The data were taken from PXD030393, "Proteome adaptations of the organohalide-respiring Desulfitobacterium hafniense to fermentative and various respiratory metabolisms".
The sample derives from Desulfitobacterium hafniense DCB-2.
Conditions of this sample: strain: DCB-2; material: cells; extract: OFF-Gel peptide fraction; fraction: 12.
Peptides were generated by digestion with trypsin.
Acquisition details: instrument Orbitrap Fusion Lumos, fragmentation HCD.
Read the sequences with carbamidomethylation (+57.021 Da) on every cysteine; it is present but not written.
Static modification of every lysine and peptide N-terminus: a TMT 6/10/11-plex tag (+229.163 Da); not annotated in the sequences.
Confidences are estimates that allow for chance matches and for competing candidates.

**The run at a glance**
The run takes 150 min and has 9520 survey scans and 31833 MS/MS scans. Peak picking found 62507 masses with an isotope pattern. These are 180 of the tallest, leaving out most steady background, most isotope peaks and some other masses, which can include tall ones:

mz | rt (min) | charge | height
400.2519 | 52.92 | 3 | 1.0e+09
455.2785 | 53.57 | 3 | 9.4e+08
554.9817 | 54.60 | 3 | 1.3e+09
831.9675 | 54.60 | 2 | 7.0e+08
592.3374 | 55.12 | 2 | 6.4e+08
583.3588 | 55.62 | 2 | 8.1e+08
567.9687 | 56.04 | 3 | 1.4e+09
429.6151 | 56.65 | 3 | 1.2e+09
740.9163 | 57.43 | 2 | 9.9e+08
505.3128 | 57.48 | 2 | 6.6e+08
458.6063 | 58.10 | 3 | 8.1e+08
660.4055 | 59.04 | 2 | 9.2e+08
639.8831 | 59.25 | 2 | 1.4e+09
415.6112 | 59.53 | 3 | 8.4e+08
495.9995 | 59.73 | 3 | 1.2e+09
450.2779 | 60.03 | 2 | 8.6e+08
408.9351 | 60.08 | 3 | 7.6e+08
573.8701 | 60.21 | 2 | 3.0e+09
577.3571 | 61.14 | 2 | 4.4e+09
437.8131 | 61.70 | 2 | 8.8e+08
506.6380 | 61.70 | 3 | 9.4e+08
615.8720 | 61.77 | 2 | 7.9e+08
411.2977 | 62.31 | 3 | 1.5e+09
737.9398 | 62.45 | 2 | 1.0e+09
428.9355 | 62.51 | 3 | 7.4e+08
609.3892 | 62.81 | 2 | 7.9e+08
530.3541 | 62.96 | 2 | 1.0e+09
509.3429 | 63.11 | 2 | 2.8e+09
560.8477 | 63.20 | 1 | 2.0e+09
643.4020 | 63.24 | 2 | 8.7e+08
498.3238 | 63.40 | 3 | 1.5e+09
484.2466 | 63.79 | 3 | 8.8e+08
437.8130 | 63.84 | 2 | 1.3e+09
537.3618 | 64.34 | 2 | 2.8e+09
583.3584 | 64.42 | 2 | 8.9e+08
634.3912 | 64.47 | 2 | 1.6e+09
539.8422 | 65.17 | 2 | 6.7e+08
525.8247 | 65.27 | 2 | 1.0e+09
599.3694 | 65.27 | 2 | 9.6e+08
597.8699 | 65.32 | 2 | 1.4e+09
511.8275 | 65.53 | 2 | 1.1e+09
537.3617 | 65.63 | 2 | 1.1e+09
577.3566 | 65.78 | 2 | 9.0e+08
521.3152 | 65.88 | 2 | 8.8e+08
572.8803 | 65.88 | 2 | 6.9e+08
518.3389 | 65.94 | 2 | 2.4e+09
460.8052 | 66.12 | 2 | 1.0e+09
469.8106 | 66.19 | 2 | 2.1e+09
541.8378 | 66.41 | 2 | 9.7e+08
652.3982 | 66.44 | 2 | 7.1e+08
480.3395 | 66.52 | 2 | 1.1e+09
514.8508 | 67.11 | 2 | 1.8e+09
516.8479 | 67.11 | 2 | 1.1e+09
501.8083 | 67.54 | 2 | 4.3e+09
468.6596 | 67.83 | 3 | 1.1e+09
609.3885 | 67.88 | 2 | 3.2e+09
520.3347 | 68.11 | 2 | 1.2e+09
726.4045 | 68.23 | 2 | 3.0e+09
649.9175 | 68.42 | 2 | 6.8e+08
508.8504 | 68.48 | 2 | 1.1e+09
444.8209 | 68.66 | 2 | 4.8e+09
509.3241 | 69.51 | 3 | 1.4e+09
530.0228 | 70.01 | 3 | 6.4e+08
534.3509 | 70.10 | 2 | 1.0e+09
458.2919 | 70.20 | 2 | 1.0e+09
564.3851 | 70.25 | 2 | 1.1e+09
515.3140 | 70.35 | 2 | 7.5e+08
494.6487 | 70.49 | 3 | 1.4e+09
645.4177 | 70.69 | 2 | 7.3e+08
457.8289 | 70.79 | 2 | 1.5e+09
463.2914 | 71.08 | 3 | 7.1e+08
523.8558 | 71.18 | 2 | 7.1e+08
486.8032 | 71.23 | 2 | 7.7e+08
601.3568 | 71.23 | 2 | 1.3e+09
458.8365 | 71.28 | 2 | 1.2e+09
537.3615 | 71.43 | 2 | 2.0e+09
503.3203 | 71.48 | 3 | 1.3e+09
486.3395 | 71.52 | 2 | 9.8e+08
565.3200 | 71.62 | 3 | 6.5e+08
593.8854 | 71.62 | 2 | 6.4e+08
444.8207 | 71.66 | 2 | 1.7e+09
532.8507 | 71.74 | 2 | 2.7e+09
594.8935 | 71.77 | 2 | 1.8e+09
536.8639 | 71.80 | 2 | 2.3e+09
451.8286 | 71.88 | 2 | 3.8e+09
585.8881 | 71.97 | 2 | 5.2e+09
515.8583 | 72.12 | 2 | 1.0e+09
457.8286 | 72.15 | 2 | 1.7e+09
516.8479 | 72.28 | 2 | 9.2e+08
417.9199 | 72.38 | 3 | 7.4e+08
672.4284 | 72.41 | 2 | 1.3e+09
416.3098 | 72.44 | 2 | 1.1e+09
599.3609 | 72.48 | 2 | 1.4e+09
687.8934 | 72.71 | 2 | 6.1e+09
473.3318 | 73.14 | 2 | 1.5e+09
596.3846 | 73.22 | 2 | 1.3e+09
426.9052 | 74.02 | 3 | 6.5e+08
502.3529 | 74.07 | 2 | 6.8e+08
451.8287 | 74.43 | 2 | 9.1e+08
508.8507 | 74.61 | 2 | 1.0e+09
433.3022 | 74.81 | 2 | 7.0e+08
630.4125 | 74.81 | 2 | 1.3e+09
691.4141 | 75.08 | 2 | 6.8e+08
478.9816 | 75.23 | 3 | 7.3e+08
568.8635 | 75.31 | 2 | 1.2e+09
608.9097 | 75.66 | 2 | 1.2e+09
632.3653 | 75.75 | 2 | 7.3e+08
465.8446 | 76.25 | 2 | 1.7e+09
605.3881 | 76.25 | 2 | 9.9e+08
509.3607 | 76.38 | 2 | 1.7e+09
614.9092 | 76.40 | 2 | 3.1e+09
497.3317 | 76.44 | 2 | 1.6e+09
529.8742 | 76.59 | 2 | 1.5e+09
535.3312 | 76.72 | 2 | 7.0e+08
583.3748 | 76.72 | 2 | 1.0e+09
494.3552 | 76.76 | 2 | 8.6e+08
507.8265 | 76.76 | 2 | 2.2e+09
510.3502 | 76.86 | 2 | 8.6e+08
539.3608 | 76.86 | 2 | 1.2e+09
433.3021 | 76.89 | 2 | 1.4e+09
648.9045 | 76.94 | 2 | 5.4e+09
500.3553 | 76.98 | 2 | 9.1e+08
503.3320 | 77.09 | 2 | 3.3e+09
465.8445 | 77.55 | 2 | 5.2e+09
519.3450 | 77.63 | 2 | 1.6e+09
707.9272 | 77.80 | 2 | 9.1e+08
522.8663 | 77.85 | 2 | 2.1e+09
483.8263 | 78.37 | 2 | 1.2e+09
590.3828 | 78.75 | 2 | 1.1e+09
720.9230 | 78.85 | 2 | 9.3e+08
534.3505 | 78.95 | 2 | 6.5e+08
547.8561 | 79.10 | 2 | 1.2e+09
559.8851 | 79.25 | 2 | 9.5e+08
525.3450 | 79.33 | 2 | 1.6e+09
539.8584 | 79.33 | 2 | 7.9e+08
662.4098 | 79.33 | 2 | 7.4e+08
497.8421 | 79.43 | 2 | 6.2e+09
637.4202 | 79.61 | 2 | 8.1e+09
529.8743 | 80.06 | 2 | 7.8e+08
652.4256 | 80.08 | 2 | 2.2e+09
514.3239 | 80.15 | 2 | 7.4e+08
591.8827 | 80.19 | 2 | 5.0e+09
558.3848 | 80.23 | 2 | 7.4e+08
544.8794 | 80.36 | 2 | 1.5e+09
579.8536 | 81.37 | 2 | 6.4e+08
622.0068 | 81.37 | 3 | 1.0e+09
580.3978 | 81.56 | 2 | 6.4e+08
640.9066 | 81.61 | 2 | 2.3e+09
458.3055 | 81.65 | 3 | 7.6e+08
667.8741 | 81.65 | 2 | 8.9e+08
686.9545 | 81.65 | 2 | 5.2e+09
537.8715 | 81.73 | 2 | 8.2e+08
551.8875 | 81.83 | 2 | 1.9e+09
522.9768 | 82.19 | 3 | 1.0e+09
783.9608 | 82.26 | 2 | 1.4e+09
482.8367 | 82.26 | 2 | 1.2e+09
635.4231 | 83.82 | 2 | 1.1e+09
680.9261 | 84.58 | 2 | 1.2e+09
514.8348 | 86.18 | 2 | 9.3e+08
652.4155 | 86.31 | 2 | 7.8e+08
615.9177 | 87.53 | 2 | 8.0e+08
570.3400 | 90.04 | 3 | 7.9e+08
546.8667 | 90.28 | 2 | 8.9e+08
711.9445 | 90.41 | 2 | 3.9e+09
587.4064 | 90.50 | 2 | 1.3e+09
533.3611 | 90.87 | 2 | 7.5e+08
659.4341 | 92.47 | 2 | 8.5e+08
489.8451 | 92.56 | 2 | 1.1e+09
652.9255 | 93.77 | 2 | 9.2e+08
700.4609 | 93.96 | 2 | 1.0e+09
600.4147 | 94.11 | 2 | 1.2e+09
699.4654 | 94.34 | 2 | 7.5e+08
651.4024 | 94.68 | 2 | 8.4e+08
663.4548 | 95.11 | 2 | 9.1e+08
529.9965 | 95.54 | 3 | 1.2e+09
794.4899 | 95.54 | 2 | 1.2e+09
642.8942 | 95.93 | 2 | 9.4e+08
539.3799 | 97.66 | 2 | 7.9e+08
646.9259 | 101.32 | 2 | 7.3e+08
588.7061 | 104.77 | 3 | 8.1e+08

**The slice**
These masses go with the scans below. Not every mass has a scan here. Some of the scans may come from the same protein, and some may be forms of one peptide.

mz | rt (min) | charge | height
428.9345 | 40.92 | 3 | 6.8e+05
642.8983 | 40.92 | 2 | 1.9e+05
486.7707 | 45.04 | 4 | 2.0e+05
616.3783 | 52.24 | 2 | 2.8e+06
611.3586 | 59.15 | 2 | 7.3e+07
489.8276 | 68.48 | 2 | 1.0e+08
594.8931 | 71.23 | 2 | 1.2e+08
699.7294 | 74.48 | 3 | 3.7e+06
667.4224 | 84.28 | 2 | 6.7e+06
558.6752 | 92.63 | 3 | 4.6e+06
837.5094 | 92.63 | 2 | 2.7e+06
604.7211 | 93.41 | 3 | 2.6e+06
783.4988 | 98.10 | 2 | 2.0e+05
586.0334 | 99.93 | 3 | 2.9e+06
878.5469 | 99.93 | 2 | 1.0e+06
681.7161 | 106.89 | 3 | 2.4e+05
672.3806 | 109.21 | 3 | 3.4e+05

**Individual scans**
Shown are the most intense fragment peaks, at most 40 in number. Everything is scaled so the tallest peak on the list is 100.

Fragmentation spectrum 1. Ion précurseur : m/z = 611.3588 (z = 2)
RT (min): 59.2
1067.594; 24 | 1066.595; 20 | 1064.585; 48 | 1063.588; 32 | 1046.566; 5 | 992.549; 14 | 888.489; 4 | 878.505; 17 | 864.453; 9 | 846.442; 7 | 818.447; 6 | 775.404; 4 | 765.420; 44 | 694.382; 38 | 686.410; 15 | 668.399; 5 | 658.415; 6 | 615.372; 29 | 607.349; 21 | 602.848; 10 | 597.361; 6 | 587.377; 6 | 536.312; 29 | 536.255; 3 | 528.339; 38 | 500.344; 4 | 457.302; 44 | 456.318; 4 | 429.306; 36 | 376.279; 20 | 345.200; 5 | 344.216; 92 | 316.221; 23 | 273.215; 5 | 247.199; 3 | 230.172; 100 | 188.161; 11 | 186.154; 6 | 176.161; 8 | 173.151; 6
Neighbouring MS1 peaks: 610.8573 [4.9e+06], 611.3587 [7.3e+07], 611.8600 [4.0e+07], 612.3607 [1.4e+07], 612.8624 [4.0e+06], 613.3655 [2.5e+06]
Interpretation: NIASACK
Assignment confidence: 99%
Other contenders: -
Annotation:
1067.594; 24 (?) | 1066.595; 20 (?) | 1064.585; 48 (?) | 1063.588; 32 (?) | 1046.566; 5 (?) | 992.549; 14 (?) | 888.489; 4 (?) | 878.505; 17 (y6) | 864.453; 9 (?) | 846.442; 7 (b6) | 818.447; 6 (a6) | 775.404; 4 (?) | 765.420; 44 (y5) | 694.382; 38 (y4) | 686.410; 15 (b5) | 668.399; 5 (b5-H2O) | 658.415; 6 (a5) | 615.372; 29 (b4) | 607.349; 21 (y3) | 602.848; 10 (precursor-NH3²⁺) | 597.361; 6 (b4-H2O) | 587.377; 6 (a4) | 536.312; 29 (y2) | 536.255; 3 (?) | 528.339; 38 (b3) | 500.344; 4 (a3) | 457.302; 44 (b2) | 456.318; 4 (?) | 429.306; 36 (a2) | 376.279; 20 (y1) | 345.200; 5 (?) | 344.216; 92 (b1) | 316.221; 23 (a1) | 273.215; 5 (?) | 247.199; 3 (?) | 230.172; 100 (cleaved tag) | 188.161; 11 (?) | 186.154; 6 (?) | 176.161; 8 (?) | 173.151; 6 (?)

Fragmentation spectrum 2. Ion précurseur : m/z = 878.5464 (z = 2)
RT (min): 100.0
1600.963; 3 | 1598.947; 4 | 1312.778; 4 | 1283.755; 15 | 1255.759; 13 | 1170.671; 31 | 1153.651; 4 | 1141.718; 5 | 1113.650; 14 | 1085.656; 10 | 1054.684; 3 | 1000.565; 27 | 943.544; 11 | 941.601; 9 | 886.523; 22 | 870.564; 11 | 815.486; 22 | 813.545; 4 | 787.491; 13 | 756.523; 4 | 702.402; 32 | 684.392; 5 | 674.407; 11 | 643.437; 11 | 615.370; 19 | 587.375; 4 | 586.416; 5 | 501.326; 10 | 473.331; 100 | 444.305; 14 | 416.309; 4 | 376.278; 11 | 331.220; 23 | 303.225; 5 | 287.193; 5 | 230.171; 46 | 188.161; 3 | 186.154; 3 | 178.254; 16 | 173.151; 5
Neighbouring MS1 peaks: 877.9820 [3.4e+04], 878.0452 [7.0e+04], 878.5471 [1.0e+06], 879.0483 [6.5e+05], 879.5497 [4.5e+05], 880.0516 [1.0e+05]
Interpretation: TLGNSLAGGLGLPK
Assignment confidence: 99%
Other contenders: -
Annotation:
1600.963; 3 (?) | 1598.947; 4 (?) | 1312.778; 4 (y12) | 1283.755; 15 (b12) | 1255.759; 13 (y11) | 1170.671; 31 (b11) | 1153.651; 4 (b11-NH3) | 1141.718; 5 (y10) | 1113.650; 14 (b10) | 1085.656; 10 (a10) | 1054.684; 3 (y9) | 1000.565; 27 (b9) | 943.544; 11 (b8) | 941.601; 9 (y8) | 886.523; 22 (b7) | 870.564; 11 (y7) | 815.486; 22 (b6) | 813.545; 4 (y6) | 787.491; 13 (a6) | 756.523; 4 (y5) | 702.402; 32 (b5) | 684.392; 5 (b5-H2O) | 674.407; 11 (a5) | 643.437; 11 (y4) | 615.370; 19 (b4) | 587.375; 4 (a4) | 586.416; 5 (y3) | 501.326; 10 (b3) | 473.331; 100 (y2) | 444.305; 14 (b2) | 416.309; 4 (a2) | 376.278; 11 (y1) | 331.220; 23 (b1) | 303.225; 5 (a1) | 287.193; 5 (?) | 230.171; 46 (cleaved tag) | 188.161; 3 (?) | 186.154; 3 (?) | 178.254; 16 (?) | 173.151; 5 (?)

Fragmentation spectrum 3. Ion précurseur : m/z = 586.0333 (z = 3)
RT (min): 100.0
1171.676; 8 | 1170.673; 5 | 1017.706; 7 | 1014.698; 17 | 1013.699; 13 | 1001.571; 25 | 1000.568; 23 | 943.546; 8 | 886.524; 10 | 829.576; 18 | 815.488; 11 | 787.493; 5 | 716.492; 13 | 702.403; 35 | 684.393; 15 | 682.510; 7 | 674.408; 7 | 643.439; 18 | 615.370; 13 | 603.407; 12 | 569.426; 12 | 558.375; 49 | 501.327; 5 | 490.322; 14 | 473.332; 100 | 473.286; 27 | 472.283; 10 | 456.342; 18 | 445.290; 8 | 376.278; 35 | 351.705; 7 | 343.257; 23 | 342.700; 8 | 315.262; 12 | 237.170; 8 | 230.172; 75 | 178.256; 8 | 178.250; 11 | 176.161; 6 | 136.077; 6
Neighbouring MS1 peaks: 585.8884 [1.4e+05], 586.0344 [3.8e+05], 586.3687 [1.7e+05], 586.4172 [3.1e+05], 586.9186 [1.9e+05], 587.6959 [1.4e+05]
Same neutral mass as scan 2, in a different charge state and at about the same time. Shared peaks include that scan's b6, b7, b8, b9, b11, y1, y2 and y4.
Interpretation: TLGNSLAGGLGLPK
Assignment confidence: 98%
Other contenders: -
Annotation:
1171.676; 8 (?) | 1170.673; 5 (b11) | 1017.706; 7 (?) | 1014.698; 17 (?) | 1013.699; 13 (?) | 1001.571; 25 (b9 M+1) | 1000.568; 23 (b9) | 943.546; 8 (b8) | 886.524; 10 (b7) | 829.576; 18 (?) | 815.488; 11 (b6) | 787.493; 5 (a6) | 716.492; 13 (?) | 702.403; 35 (b5) | 684.393; 15 (b5-H2O) | 682.510; 7 (?) | 674.408; 7 (a5) | 643.439; 18 (y4) | 615.370; 13 (b4) | 603.407; 12 (?) | 569.426; 12 (?) | 558.375; 49 (?) | 501.327; 5 (b3) | 490.322; 14 (?) | 473.332; 100 (y2) | 473.286; 27 (?) | 472.283; 10 (?) | 456.342; 18 (?) | 445.290; 8 (?) | 376.278; 35 (y1) | 351.705; 7 (?) | 343.257; 23 (?) | 342.700; 8 (?) | 315.262; 12 (?) | 237.170; 8 (y2²⁺) | 230.172; 75 (cleaved tag) | 178.256; 8 (?) | 178.250; 11 (?) | 176.161; 6 (?) | 136.077; 6 (?)

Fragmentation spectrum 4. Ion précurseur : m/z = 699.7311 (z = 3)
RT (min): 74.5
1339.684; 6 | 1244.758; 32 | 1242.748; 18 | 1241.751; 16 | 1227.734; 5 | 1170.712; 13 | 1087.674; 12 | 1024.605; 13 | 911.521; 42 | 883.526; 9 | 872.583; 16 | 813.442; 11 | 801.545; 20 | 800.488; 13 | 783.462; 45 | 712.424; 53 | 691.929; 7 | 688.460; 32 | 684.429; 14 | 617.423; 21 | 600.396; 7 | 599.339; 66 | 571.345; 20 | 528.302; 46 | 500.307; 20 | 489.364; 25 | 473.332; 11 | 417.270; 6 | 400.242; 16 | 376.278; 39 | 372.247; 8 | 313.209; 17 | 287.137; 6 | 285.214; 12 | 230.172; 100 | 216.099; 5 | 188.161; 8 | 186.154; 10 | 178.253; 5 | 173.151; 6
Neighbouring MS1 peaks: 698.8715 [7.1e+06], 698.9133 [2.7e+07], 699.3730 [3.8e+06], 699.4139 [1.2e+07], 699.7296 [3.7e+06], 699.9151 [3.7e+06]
Interpretation: NGKPAVSGDGGWGIAPR
Assignment confidence: 60%
Other contenders: other (40%)
Annotation:
1339.684; 6 (y14) | 1244.758; 32 (?) | 1242.748; 18 (?) | 1241.751; 16 (?) | 1227.734; 5 (?) | 1170.712; 13 (?) | 1087.674; 12 (?) | 1024.605; 13 (?) | 911.521; 42 (?) | 883.526; 9 (?) | 872.583; 16 (?) | 813.442; 11 (y8) | 801.545; 20 (?) | 800.488; 13 (?) | 783.462; 45 (?) | 712.424; 53 (?) | 691.929; 7 (?) | 688.460; 32 (?) | 684.429; 14 (?) | 617.423; 21 (?) | 600.396; 7 (?) | 599.339; 66 (?) | 571.345; 20 (?) | 528.302; 46 (?) | 500.307; 20 (?) | 489.364; 25 (?) | 473.332; 11 (?) | 417.270; 6 (?) | 400.242; 16 (?) | 376.278; 39 (?) | 372.247; 8 (?) | 313.209; 17 (?) | 287.137; 6 (?) | 285.214; 12 (?) | 230.172; 100 (cleaved tag) | 216.099; 5 (?) | 188.161; 8 (?) | 186.154; 10 (?) | 178.253; 5 (?) | 173.151; 6 (?)

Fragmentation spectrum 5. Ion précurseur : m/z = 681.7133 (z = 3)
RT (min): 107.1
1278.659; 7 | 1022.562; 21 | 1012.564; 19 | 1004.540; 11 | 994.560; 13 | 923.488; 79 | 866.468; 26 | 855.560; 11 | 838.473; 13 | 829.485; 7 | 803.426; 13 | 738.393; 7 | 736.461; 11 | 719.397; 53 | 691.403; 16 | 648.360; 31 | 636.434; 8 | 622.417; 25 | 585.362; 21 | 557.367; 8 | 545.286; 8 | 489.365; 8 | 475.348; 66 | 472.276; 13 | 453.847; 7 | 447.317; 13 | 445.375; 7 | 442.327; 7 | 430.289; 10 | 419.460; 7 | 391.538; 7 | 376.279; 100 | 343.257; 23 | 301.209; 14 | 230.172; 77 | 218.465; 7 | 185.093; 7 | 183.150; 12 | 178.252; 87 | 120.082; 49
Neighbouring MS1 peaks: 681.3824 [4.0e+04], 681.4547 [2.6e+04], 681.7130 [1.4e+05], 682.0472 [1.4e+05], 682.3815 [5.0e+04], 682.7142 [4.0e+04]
Interpretation: ISW(diox)AFGVNGNNFVK
Assignment confidence: 90%
Other contenders: -
Annotation:
1278.659; 7 (?) | 1022.562; 21 (b7) | 1012.564; 19 (?) | 1004.540; 11 (b7-H2O) | 994.560; 13 (a7) | 923.488; 79 (b6) | 866.468; 26 (b5) | 855.560; 11 (?) | 838.473; 13 (a5) | 829.485; 7 (?) | 803.426; 13 (?) | 738.393; 7 (?) | 736.461; 11 (y4) | 719.397; 53 (b4) | 691.403; 16 (a4) | 648.360; 31 (b3) | 636.434; 8 (?) | 622.417; 25 (y3) | 585.362; 21 (?) | 557.367; 8 (?) | 545.286; 8 (?) | 489.365; 8 (?) | 475.348; 66 (y2) | 472.276; 13 (?) | 453.847; 7 (?) | 447.317; 13 (?) | 445.375; 7 (?) | 442.327; 7 (?) | 430.289; 10 (b2) | 419.460; 7 (?) | 391.538; 7 (?) | 376.279; 100 (y1) | 343.257; 23 (b1) | 301.209; 14 (?) | 230.172; 77 (cleaved tag) | 218.465; 7 (?) | 185.093; 7 (?) | 183.150; 12 (?) | 178.252; 87 (?) | 120.082; 49 (imm F)

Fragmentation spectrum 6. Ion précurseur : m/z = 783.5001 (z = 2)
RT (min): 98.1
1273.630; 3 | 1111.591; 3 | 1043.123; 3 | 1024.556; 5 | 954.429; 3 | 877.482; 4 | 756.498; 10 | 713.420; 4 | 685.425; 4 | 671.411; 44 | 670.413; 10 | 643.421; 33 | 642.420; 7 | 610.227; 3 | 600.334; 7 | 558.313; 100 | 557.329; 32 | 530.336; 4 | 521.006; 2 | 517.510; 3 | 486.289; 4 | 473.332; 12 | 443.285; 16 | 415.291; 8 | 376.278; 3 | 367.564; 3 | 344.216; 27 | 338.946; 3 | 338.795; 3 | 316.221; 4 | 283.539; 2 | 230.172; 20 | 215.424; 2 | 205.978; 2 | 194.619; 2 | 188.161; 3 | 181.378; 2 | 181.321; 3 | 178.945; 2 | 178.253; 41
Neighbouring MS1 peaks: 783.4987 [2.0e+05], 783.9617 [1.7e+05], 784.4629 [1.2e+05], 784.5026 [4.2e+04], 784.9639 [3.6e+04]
Interpretation: no reliable match

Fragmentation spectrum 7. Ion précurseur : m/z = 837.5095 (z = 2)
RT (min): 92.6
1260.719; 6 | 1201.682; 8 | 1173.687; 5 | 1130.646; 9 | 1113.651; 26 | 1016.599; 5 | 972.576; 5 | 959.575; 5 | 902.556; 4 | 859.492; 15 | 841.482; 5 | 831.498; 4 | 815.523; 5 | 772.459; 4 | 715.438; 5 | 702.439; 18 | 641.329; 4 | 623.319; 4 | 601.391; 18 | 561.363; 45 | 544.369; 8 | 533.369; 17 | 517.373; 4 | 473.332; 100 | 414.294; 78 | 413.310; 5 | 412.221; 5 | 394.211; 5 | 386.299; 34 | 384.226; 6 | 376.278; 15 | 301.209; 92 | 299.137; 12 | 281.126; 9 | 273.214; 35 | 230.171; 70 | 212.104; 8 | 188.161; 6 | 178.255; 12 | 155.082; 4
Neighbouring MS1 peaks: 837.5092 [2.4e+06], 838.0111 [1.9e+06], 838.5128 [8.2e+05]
Interpretation: AIFPGGSITGAPK
Assignment confidence: 99%
Other contenders: -
Annotation:
1260.719; 6 (y11) | 1201.682; 8 (b11) | 1173.687; 5 (a11) | 1130.646; 9 (b10) | 1113.651; 26 (y10) | 1016.599; 5 (y9) | 972.576; 5 (b8) | 959.575; 5 (y8) | 902.556; 4 (y7) | 859.492; 15 (b7) | 841.482; 5 (b7-H2O) | 831.498; 4 (a7) | 815.523; 5 (y6) | 772.459; 4 (b6) | 715.438; 5 (b5) | 702.439; 18 (y5) | 641.329; 4 (?) | 623.319; 4 (?) | 601.391; 18 (y4) | 561.363; 45 (b3) | 544.369; 8 (y3) | 533.369; 17 (a3) | 517.373; 4 (?) | 473.332; 100 (y2) | 414.294; 78 (b2) | 413.310; 5 (?) | 412.221; 5 (PGGSI internal) | 394.211; 5 (?) | 386.299; 34 (a2) | 384.226; 6 (?) | 376.278; 15 (y1) | 301.209; 92 (b1) | 299.137; 12 (PGGS internal) | 281.126; 9 (?) | 273.214; 35 (a1) | 230.171; 70 (cleaved tag) | 212.104; 8 (PGG internal) | 188.161; 6 (?) | 178.255; 12 (?) | 155.082; 4 (PG internal)

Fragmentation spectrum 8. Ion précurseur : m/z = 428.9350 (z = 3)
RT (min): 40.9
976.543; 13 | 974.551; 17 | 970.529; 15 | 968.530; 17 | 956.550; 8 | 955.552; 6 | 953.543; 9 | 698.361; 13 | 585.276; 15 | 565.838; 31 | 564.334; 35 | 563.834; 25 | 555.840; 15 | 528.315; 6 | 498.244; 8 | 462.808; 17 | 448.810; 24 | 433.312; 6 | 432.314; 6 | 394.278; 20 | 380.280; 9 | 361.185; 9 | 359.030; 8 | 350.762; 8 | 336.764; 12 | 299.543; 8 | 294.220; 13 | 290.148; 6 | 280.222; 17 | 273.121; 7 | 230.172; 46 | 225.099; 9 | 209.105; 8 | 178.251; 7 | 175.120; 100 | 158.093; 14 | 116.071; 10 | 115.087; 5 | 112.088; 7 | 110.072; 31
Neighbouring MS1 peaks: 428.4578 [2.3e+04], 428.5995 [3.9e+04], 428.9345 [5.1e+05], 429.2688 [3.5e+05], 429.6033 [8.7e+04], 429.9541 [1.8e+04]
Interpretation: KLSHADR
Assignment confidence: 99%
Other contenders: -
Annotation:
976.543; 13 (?) | 974.551; 17 (?) | 970.529; 15 (?) | 968.530; 17 (?) | 956.550; 8 (?) | 955.552; 6 (?) | 953.543; 9 (?) | 698.361; 13 (y6) | 585.276; 15 (y5) | 565.838; 31 (?) | 564.334; 35 (?) | 563.834; 25 (?) | 555.840; 15 (b6²⁺) | 528.315; 6 (?) | 498.244; 8 (y4) | 462.808; 17 (b4²⁺) | 448.810; 24 (?) | 433.312; 6 (?) | 432.314; 6 (?) | 394.278; 20 (b3²⁺) | 380.280; 9 (?) | 361.185; 9 (y3) | 359.030; 8 (?) | 350.762; 8 (b2²⁺) | 336.764; 12 (?) | 299.543; 8 (?) | 294.220; 13 (b1²⁺) | 290.148; 6 (y2) | 280.222; 17 (?) | 273.121; 7 (y2-NH3) | 230.172; 46 (cleaved tag) | 225.099; 9 (SH internal) | 209.105; 8 (HA internal) | 178.251; 7 (?) | 175.120; 100 (y1) | 158.093; 14 (y1-NH3) | 116.071; 10 (?) | 115.087; 5 (?) | 112.088; 7 (imm R-NH3) | 110.072; 31 (imm H)

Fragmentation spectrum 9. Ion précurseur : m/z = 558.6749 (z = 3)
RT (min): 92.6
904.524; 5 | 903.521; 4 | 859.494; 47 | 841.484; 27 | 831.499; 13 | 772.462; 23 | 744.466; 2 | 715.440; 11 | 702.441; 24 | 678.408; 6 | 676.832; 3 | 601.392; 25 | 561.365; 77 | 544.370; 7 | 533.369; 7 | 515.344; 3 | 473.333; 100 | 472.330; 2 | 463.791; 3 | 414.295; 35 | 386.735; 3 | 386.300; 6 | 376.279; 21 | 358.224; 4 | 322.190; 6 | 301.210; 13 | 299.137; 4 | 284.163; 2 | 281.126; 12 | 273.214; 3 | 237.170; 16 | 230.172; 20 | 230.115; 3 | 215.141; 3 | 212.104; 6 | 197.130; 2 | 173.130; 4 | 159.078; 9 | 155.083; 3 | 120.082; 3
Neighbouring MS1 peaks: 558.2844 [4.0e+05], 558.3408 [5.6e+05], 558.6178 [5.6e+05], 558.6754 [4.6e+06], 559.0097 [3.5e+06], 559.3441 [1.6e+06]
Same neutral mass as scan 7, in a different charge state and at about the same time. The peaks in common include that scan's b5, b6, b7, y1, y2, y3, y4 and y5.
Interpretation: AIFPGGSITGAPK
Assignment confidence: 99%
Other contenders: -
Annotation:
904.524; 5 (?) | 903.521; 4 (?) | 859.494; 47 (b7) | 841.484; 27 (b7-H2O) | 831.499; 13 (a7) | 772.462; 23 (b6) | 744.466; 2 (a6) | 715.440; 11 (b5) | 702.441; 24 (y5) | 678.408; 6 (y12-H2O²⁺) | 676.832; 3 (?) | 601.392; 25 (y4) | 561.365; 77 (b3) | 544.370; 7 (y3) | 533.369; 7 (a3) | 515.344; 3 (?) | 473.333; 100 (y2) | 472.330; 2 (?) | 463.791; 3 (?) | 414.295; 35 (b2) | 386.735; 3 (?) | 386.300; 6 (a2) | 376.279; 21 (y1) | 358.224; 4 (?) | 322.190; 6 (?) | 301.210; 13 (b1) | 299.137; 4 (PGGS internal) | 284.163; 2 (?) | 281.126; 12 (?) | 273.214; 3 (a1) | 237.170; 16 (y2²⁺) | 230.172; 20 (cleaved tag) | 230.115; 3 (TGA internal) | 215.141; 3 (IT internal) | 212.104; 6 (PGG internal) | 197.130; 2 (IT-H2O internal) | 173.130; 4 (?) | 159.078; 9 (TG internal) | 155.083; 3 (PG internal) | 120.082; 3 (imm F)

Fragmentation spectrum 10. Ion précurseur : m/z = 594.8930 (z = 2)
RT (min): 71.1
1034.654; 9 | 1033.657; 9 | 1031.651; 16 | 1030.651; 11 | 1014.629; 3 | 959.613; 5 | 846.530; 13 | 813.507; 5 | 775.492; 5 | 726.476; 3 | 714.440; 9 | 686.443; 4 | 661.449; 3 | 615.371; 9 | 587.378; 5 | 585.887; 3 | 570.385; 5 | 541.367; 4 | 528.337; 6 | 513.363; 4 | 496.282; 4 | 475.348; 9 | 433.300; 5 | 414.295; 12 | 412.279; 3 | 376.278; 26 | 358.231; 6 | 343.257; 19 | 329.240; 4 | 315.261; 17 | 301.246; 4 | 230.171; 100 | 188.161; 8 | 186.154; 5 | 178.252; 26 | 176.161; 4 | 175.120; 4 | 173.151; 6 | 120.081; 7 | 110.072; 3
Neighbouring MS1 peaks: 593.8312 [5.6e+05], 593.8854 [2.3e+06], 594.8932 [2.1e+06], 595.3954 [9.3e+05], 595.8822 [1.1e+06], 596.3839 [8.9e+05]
Interpretation: IANSVVK
Assignment confidence: 99%
Other contenders: -
Annotation:
1034.654; 9 (?) | 1033.657; 9 (?) | 1031.651; 16 (?) | 1030.651; 11 (?) | 1014.629; 3 (?) | 959.613; 5 (?) | 846.530; 13 (y6) | 813.507; 5 (b6) | 775.492; 5 (y5) | 726.476; 3 (?) | 714.440; 9 (b5) | 686.443; 4 (a5) | 661.449; 3 (y4) | 615.371; 9 (b4) | 587.378; 5 (a4) | 585.887; 3 (precursor-H2O²⁺) | 570.385; 5 (?) | 541.367; 4 (?) | 528.337; 6 (b3) | 513.363; 4 (?) | 496.282; 4 (?) | 475.348; 9 (y2) | 433.300; 5 (?) | 414.295; 12 (b2) | 412.279; 3 (?) | 376.278; 26 (y1) | 358.231; 6 (?) | 343.257; 19 (b1) | 329.240; 4 (?) | 315.261; 17 (a1) | 301.246; 4 (?) | 230.171; 100 (cleaved tag) | 188.161; 8 (?) | 186.154; 5 (?) | 178.252; 26 (?) | 176.161; 4 (?) | 175.120; 4 (?) | 173.151; 6 (?) | 120.081; 7 (?) | 110.072; 3 (?)

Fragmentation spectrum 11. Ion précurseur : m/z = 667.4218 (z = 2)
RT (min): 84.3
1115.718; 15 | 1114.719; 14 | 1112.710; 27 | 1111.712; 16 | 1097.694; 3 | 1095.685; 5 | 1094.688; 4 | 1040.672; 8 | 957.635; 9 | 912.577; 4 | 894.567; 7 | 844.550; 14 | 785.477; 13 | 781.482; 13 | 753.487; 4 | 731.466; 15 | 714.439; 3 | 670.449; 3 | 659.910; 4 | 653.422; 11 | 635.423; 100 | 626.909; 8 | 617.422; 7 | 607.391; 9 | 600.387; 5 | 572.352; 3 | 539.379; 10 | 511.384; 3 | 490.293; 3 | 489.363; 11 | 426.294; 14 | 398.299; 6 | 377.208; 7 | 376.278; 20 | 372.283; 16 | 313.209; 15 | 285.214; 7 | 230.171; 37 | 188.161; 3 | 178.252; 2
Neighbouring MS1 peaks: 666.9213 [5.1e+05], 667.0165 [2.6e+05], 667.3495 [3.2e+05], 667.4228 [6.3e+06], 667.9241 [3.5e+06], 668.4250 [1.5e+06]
Interpretation: M(ox)ILNQLK
Assignment confidence: 99%
Other contenders: -
Annotation:
1115.718; 15 (?) | 1114.719; 14 (?) | 1112.710; 27 (?) | 1111.712; 16 (?) | 1097.694; 3 (?) | 1095.685; 5 (?) | 1094.688; 4 (?) | 1040.672; 8 (?) | 957.635; 9 (y6) | 912.577; 4 (?) | 894.567; 7 (b6-CH4SO) | 844.550; 14 (y5) | 785.477; 13 (?) | 781.482; 13 (b5-CH4SO) | 753.487; 4 (?) | 731.466; 15 (y4) | 714.439; 3 (y4-NH3) | 670.449; 3 (?) | 659.910; 4 (?) | 653.422; 11 (b4-CH4SO) | 635.423; 100 (precursor-CH4SO²⁺) | 626.909; 8 (?) | 617.422; 7 (y3) | 607.391; 9 (?) | 600.387; 5 (?) | 572.352; 3 (?) | 539.379; 10 (b3-CH4SO) | 511.384; 3 (?) | 490.293; 3 (b2) | 489.363; 11 (y2) | 426.294; 14 (b2-CH4SO) | 398.299; 6 (?) | 377.208; 7 (b1) | 376.278; 20 (y1) | 372.283; 16 (?) | 313.209; 15 (?) | 285.214; 7 (?) | 230.171; 37 (cleaved tag) | 188.161; 3 (?) | 178.252; 2 (?)

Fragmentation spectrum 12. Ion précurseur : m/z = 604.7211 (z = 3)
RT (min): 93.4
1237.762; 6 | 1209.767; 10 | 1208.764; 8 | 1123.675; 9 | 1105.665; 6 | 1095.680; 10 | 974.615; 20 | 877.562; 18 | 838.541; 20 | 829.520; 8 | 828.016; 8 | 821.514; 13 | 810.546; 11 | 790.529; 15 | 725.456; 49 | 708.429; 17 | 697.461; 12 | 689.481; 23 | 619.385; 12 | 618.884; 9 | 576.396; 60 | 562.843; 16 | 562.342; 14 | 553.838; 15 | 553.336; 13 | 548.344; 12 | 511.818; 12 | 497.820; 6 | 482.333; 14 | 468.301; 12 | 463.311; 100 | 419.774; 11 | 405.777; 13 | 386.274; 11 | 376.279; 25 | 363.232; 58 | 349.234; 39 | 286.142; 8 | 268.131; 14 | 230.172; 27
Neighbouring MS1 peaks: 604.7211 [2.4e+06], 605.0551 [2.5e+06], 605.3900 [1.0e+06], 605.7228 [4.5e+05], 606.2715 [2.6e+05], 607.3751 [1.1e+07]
Interpretation: RIPEIPSTLISK
Assignment confidence: 99%
Other contenders: -
Annotation:
1237.762; 6 (?) | 1209.767; 10 (?) | 1208.764; 8 (?) | 1123.675; 9 (b8) | 1105.665; 6 (b8-H2O) | 1095.680; 10 (a8) | 974.615; 20 (y7) | 877.562; 18 (y6) | 838.541; 20 (b5) | 829.520; 8 (?) | 828.016; 8 (?) | 821.514; 13 (b5-NH3) | 810.546; 11 (a5) | 790.529; 15 (y5) | 725.456; 49 (b4) | 708.429; 17 (b4-NH3) | 697.461; 12 (a4) | 689.481; 23 (y4) | 619.385; 12 (b9²⁺ M+1) | 618.884; 9 (b9²⁺) | 576.396; 60 (y3) | 562.843; 16 (b8²⁺ M+1) | 562.342; 14 (b8²⁺) | 553.838; 15 (b8-H2O²⁺ M+1) | 553.336; 13 (b8-H2O²⁺) | 548.344; 12 (?) | 511.818; 12 (b7²⁺) | 497.820; 6 (?) | 482.333; 14 (b2-NH3) | 468.301; 12 (b6²⁺) | 463.311; 100 (y2) | 419.774; 11 (b5²⁺) | 405.777; 13 (?) | 386.274; 11 (b1) | 376.279; 25 (y1) | 363.232; 58 (b4²⁺) | 349.234; 39 (?) | 286.142; 8 (PST internal) | 268.131; 14 (PST-H2O internal) | 230.172; 27 (cleaved tag)

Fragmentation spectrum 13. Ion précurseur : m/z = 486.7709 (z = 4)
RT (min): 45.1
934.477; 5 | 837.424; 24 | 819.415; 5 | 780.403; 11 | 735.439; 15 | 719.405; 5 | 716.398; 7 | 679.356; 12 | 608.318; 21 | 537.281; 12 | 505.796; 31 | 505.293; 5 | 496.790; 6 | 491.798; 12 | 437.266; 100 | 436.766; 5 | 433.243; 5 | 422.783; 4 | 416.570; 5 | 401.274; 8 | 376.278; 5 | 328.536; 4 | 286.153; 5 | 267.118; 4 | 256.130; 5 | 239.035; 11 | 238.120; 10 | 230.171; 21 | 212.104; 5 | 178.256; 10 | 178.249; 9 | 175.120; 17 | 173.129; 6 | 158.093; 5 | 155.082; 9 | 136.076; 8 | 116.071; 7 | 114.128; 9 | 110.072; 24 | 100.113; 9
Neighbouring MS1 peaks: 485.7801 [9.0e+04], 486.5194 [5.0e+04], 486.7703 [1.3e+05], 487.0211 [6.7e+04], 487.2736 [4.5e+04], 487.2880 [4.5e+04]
Interpretation: GGKGDHPGTAAAYQR
Assignment confidence: 99%
Other contenders: -
Annotation:
934.477; 5 (y9) | 837.424; 24 (y8) | 819.415; 5 (y8-H2O) | 780.403; 11 (y7) | 735.439; 15 (?) | 719.405; 5 (?) | 716.398; 7 (?) | 679.356; 12 (y6) | 608.318; 21 (y5) | 537.281; 12 (y4) | 505.796; 31 (b6²⁺) | 505.293; 5 (?) | 496.790; 6 (b6-H2O²⁺) | 491.798; 12 (?) | 437.266; 100 (b5²⁺) | 436.766; 5 (?) | 433.243; 5 (?) | 422.783; 4 (?) | 416.570; 5 (?) | 401.274; 8 (?) | 376.278; 5 (?) | 328.536; 4 (?) | 286.153; 5 (y2-NH3) | 267.118; 4 (?) | 256.130; 5 (PGT internal) | 239.035; 11 (?) | 238.120; 10 (PGT-H2O internal) | 230.171; 21 (cleaved tag) | 212.104; 5 (?) | 178.256; 10 (?) | 178.249; 9 (?) | 175.120; 17 (y1) | 173.129; 6 (?) | 158.093; 5 (y1-NH3) | 155.082; 9 (PG internal) | 136.076; 8 (imm Y) | 116.071; 7 (?) | 114.128; 9 (?) | 110.072; 24 (imm H) | 100.113; 9 (?)

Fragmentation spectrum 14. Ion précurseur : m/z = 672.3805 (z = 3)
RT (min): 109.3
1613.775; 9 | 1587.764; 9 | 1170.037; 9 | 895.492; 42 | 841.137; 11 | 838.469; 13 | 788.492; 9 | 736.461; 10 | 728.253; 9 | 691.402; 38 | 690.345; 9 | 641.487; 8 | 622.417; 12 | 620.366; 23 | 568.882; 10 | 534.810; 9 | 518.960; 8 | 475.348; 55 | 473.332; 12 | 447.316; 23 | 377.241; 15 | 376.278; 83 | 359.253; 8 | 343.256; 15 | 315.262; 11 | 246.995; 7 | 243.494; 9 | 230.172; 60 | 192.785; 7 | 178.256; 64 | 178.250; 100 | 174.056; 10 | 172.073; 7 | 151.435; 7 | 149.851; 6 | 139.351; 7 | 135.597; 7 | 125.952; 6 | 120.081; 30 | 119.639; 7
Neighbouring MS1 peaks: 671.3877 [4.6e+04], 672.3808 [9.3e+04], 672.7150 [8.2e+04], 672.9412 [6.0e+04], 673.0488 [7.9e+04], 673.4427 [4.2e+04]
Relative to scan 5, the neutral mass is about 28.00 Da lighter. Shared peaks include scan 5's b1, y1, y2, y3 and y4. Moved by the same mass: that scan's b3 to 620.37, b4 to 691.40, b5 to 838.47, b6 to 895.49.
Interpretation: ISW(kyn)AFGVNGNNFVK
Assignment confidence: 90%
Other contenders: -
Annotation:
1613.775; 9 (?) | 1587.764; 9 (?) | 1170.037; 9 (?) | 895.492; 42 (b6) | 841.137; 11 (?) | 838.469; 13 (b5) | 788.492; 9 (?) | 736.461; 10 (y4) | 728.253; 9 (?) | 691.402; 38 (b4) | 690.345; 9 (?) | 641.487; 8 (?) | 622.417; 12 (y3) | 620.366; 23 (b3) | 568.882; 10 (?) | 534.810; 9 (?) | 518.960; 8 (?) | 475.348; 55 (y2) | 473.332; 12 (?) | 447.316; 23 (?) | 377.241; 15 (?) | 376.278; 83 (y1) | 359.253; 8 (y1-NH3) | 343.256; 15 (b1) | 315.262; 11 (a1) | 246.995; 7 (?) | 243.494; 9 (?) | 230.172; 60 (cleaved tag) | 192.785; 7 (?) | 178.256; 64 (?) | 178.250; 100 (?) | 174.056; 10 (?) | 172.073; 7 (NG internal) | 151.435; 7 (?) | 149.851; 6 (?) | 139.351; 7 (?) | 135.597; 7 (?) | 125.952; 6 (?) | 120.081; 30 (imm F) | 119.639; 7 (?)

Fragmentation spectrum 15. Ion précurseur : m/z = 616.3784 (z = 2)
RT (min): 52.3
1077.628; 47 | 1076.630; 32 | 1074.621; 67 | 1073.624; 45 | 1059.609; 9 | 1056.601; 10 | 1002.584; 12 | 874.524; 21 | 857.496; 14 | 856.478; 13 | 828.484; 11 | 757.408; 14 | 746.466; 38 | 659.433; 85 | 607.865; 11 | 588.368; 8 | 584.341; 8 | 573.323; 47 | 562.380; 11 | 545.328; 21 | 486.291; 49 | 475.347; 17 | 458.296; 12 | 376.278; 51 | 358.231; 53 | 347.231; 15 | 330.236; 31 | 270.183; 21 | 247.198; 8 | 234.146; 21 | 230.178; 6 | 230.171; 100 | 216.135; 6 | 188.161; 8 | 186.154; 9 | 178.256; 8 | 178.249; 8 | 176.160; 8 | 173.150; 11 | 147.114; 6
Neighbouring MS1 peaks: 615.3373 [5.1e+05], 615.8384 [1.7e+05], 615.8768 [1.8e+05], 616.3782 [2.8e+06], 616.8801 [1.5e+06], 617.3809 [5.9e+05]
Interpretation: QQSPSVK
Assignment confidence: 99%
Other contenders: -
Annotation:
1077.628; 47 (?) | 1076.630; 32 (?) | 1074.621; 67 (?) | 1073.624; 45 (?) | 1059.609; 9 (?) | 1056.601; 10 (?) | 1002.584; 12 (?) | 874.524; 21 (y6) | 857.496; 14 (y6-NH3) | 856.478; 13 (b6) | 828.484; 11 (a6) | 757.408; 14 (b5) | 746.466; 38 (y5) | 659.433; 85 (y4) | 607.865; 11 (precursor-NH3²⁺) | 588.368; 8 (?) | 584.341; 8 (?) | 573.323; 47 (b3) | 562.380; 11 (y3) | 545.328; 21 (a3) | 486.291; 49 (b2) | 475.347; 17 (y2) | 458.296; 12 (a2) | 376.278; 51 (y1) | 358.231; 53 (b1) | 347.231; 15 (?) | 330.236; 31 (a1) | 270.183; 21 (?) | 247.198; 8 (?) | 234.146; 21 (?) | 230.178; 6 (?) | 230.171; 100 (cleaved tag) | 216.135; 6 (?) | 188.161; 8 (?) | 186.154; 9 (?) | 178.256; 8 (?) | 178.249; 8 (?) | 176.160; 8 (?) | 173.150; 11 (?) | 147.114; 6 (?)

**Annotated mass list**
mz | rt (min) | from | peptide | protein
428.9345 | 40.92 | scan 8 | KLSHADR | YcdC (B8FQG2)
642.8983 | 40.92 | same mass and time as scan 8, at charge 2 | KLSHADR | YcdC (B8FQG2)
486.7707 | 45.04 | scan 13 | GGKGDHPGTAAAYQR | aminodeoxychorismate synthase (B8FVP6)
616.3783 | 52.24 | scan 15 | QQSPSVK | Cobalamin B12-binding domain protein (B8FUQ6)
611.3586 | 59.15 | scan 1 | NIASACK | dTDP-4-dehydrorhamnose reductase (B8FVR8)
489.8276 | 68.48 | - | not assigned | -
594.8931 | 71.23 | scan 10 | IANSVVK | YcdC (B8FQG2)
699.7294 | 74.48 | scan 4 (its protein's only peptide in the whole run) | NGKPAVSGDGGWGIAPR (uncertain) | Phosphodiester glycosidase domain-containing protein (B8FX84), if the peptide is right (rests on one peptide)
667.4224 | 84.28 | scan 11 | M(ox)ILNQLK | Cobalamin B12-binding domain protein (B8FUQ6)
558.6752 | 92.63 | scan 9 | AIFPGGSITGAPK | aminodeoxychorismate synthase (B8FVP6)
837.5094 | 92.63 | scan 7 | AIFPGGSITGAPK | aminodeoxychorismate synthase (B8FVP6)
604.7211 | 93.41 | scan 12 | RIPEIPSTLISK | YcdC (B8FQG2)
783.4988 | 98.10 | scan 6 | not assigned | -
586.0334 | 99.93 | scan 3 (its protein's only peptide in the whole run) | TLGNSLAGGLGLPK | rsmA (rests on one peptide)
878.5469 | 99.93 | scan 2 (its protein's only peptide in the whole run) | TLGNSLAGGLGLPK | rsmA (rests on one peptide)
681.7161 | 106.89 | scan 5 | ISW(diox)AFGVNGNNFVK | dTDP-4-dehydrorhamnose reductase (B8FVR8)
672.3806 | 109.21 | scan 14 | ISW(kyn)AFGVNGNNFVK | dTDP-4-dehydrorhamnose reductase (B8FVR8)

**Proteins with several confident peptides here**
- Scans 1, 5 and 14: 2 peptides of dTDP-4-dehydrorhamnose reductase (Dhaf_4467, B8FVR8). These scans cover residues 84-90 and 148-161 of its 287 residues.
- Scans 7, 9 and 13: 2 peptides of aminodeoxychorismate synthase (Dhaf_4443, B8FVP6). These scans cover residues 401-415 and 624-636 of its 721 residues.
- Scans 8, 10 and 12: 3 peptides of YcdC (Dhaf_1808, B8FQG2). These scans cover residues 9-15, 108-114 and 153-164 of its 490 residues.
- Scans 11 and 15: 2 peptides of Cobalamin B12-binding domain protein (Dhaf_4321, B8FUQ6). These scans cover residues 1-7 and 164-170 of its 214 residues.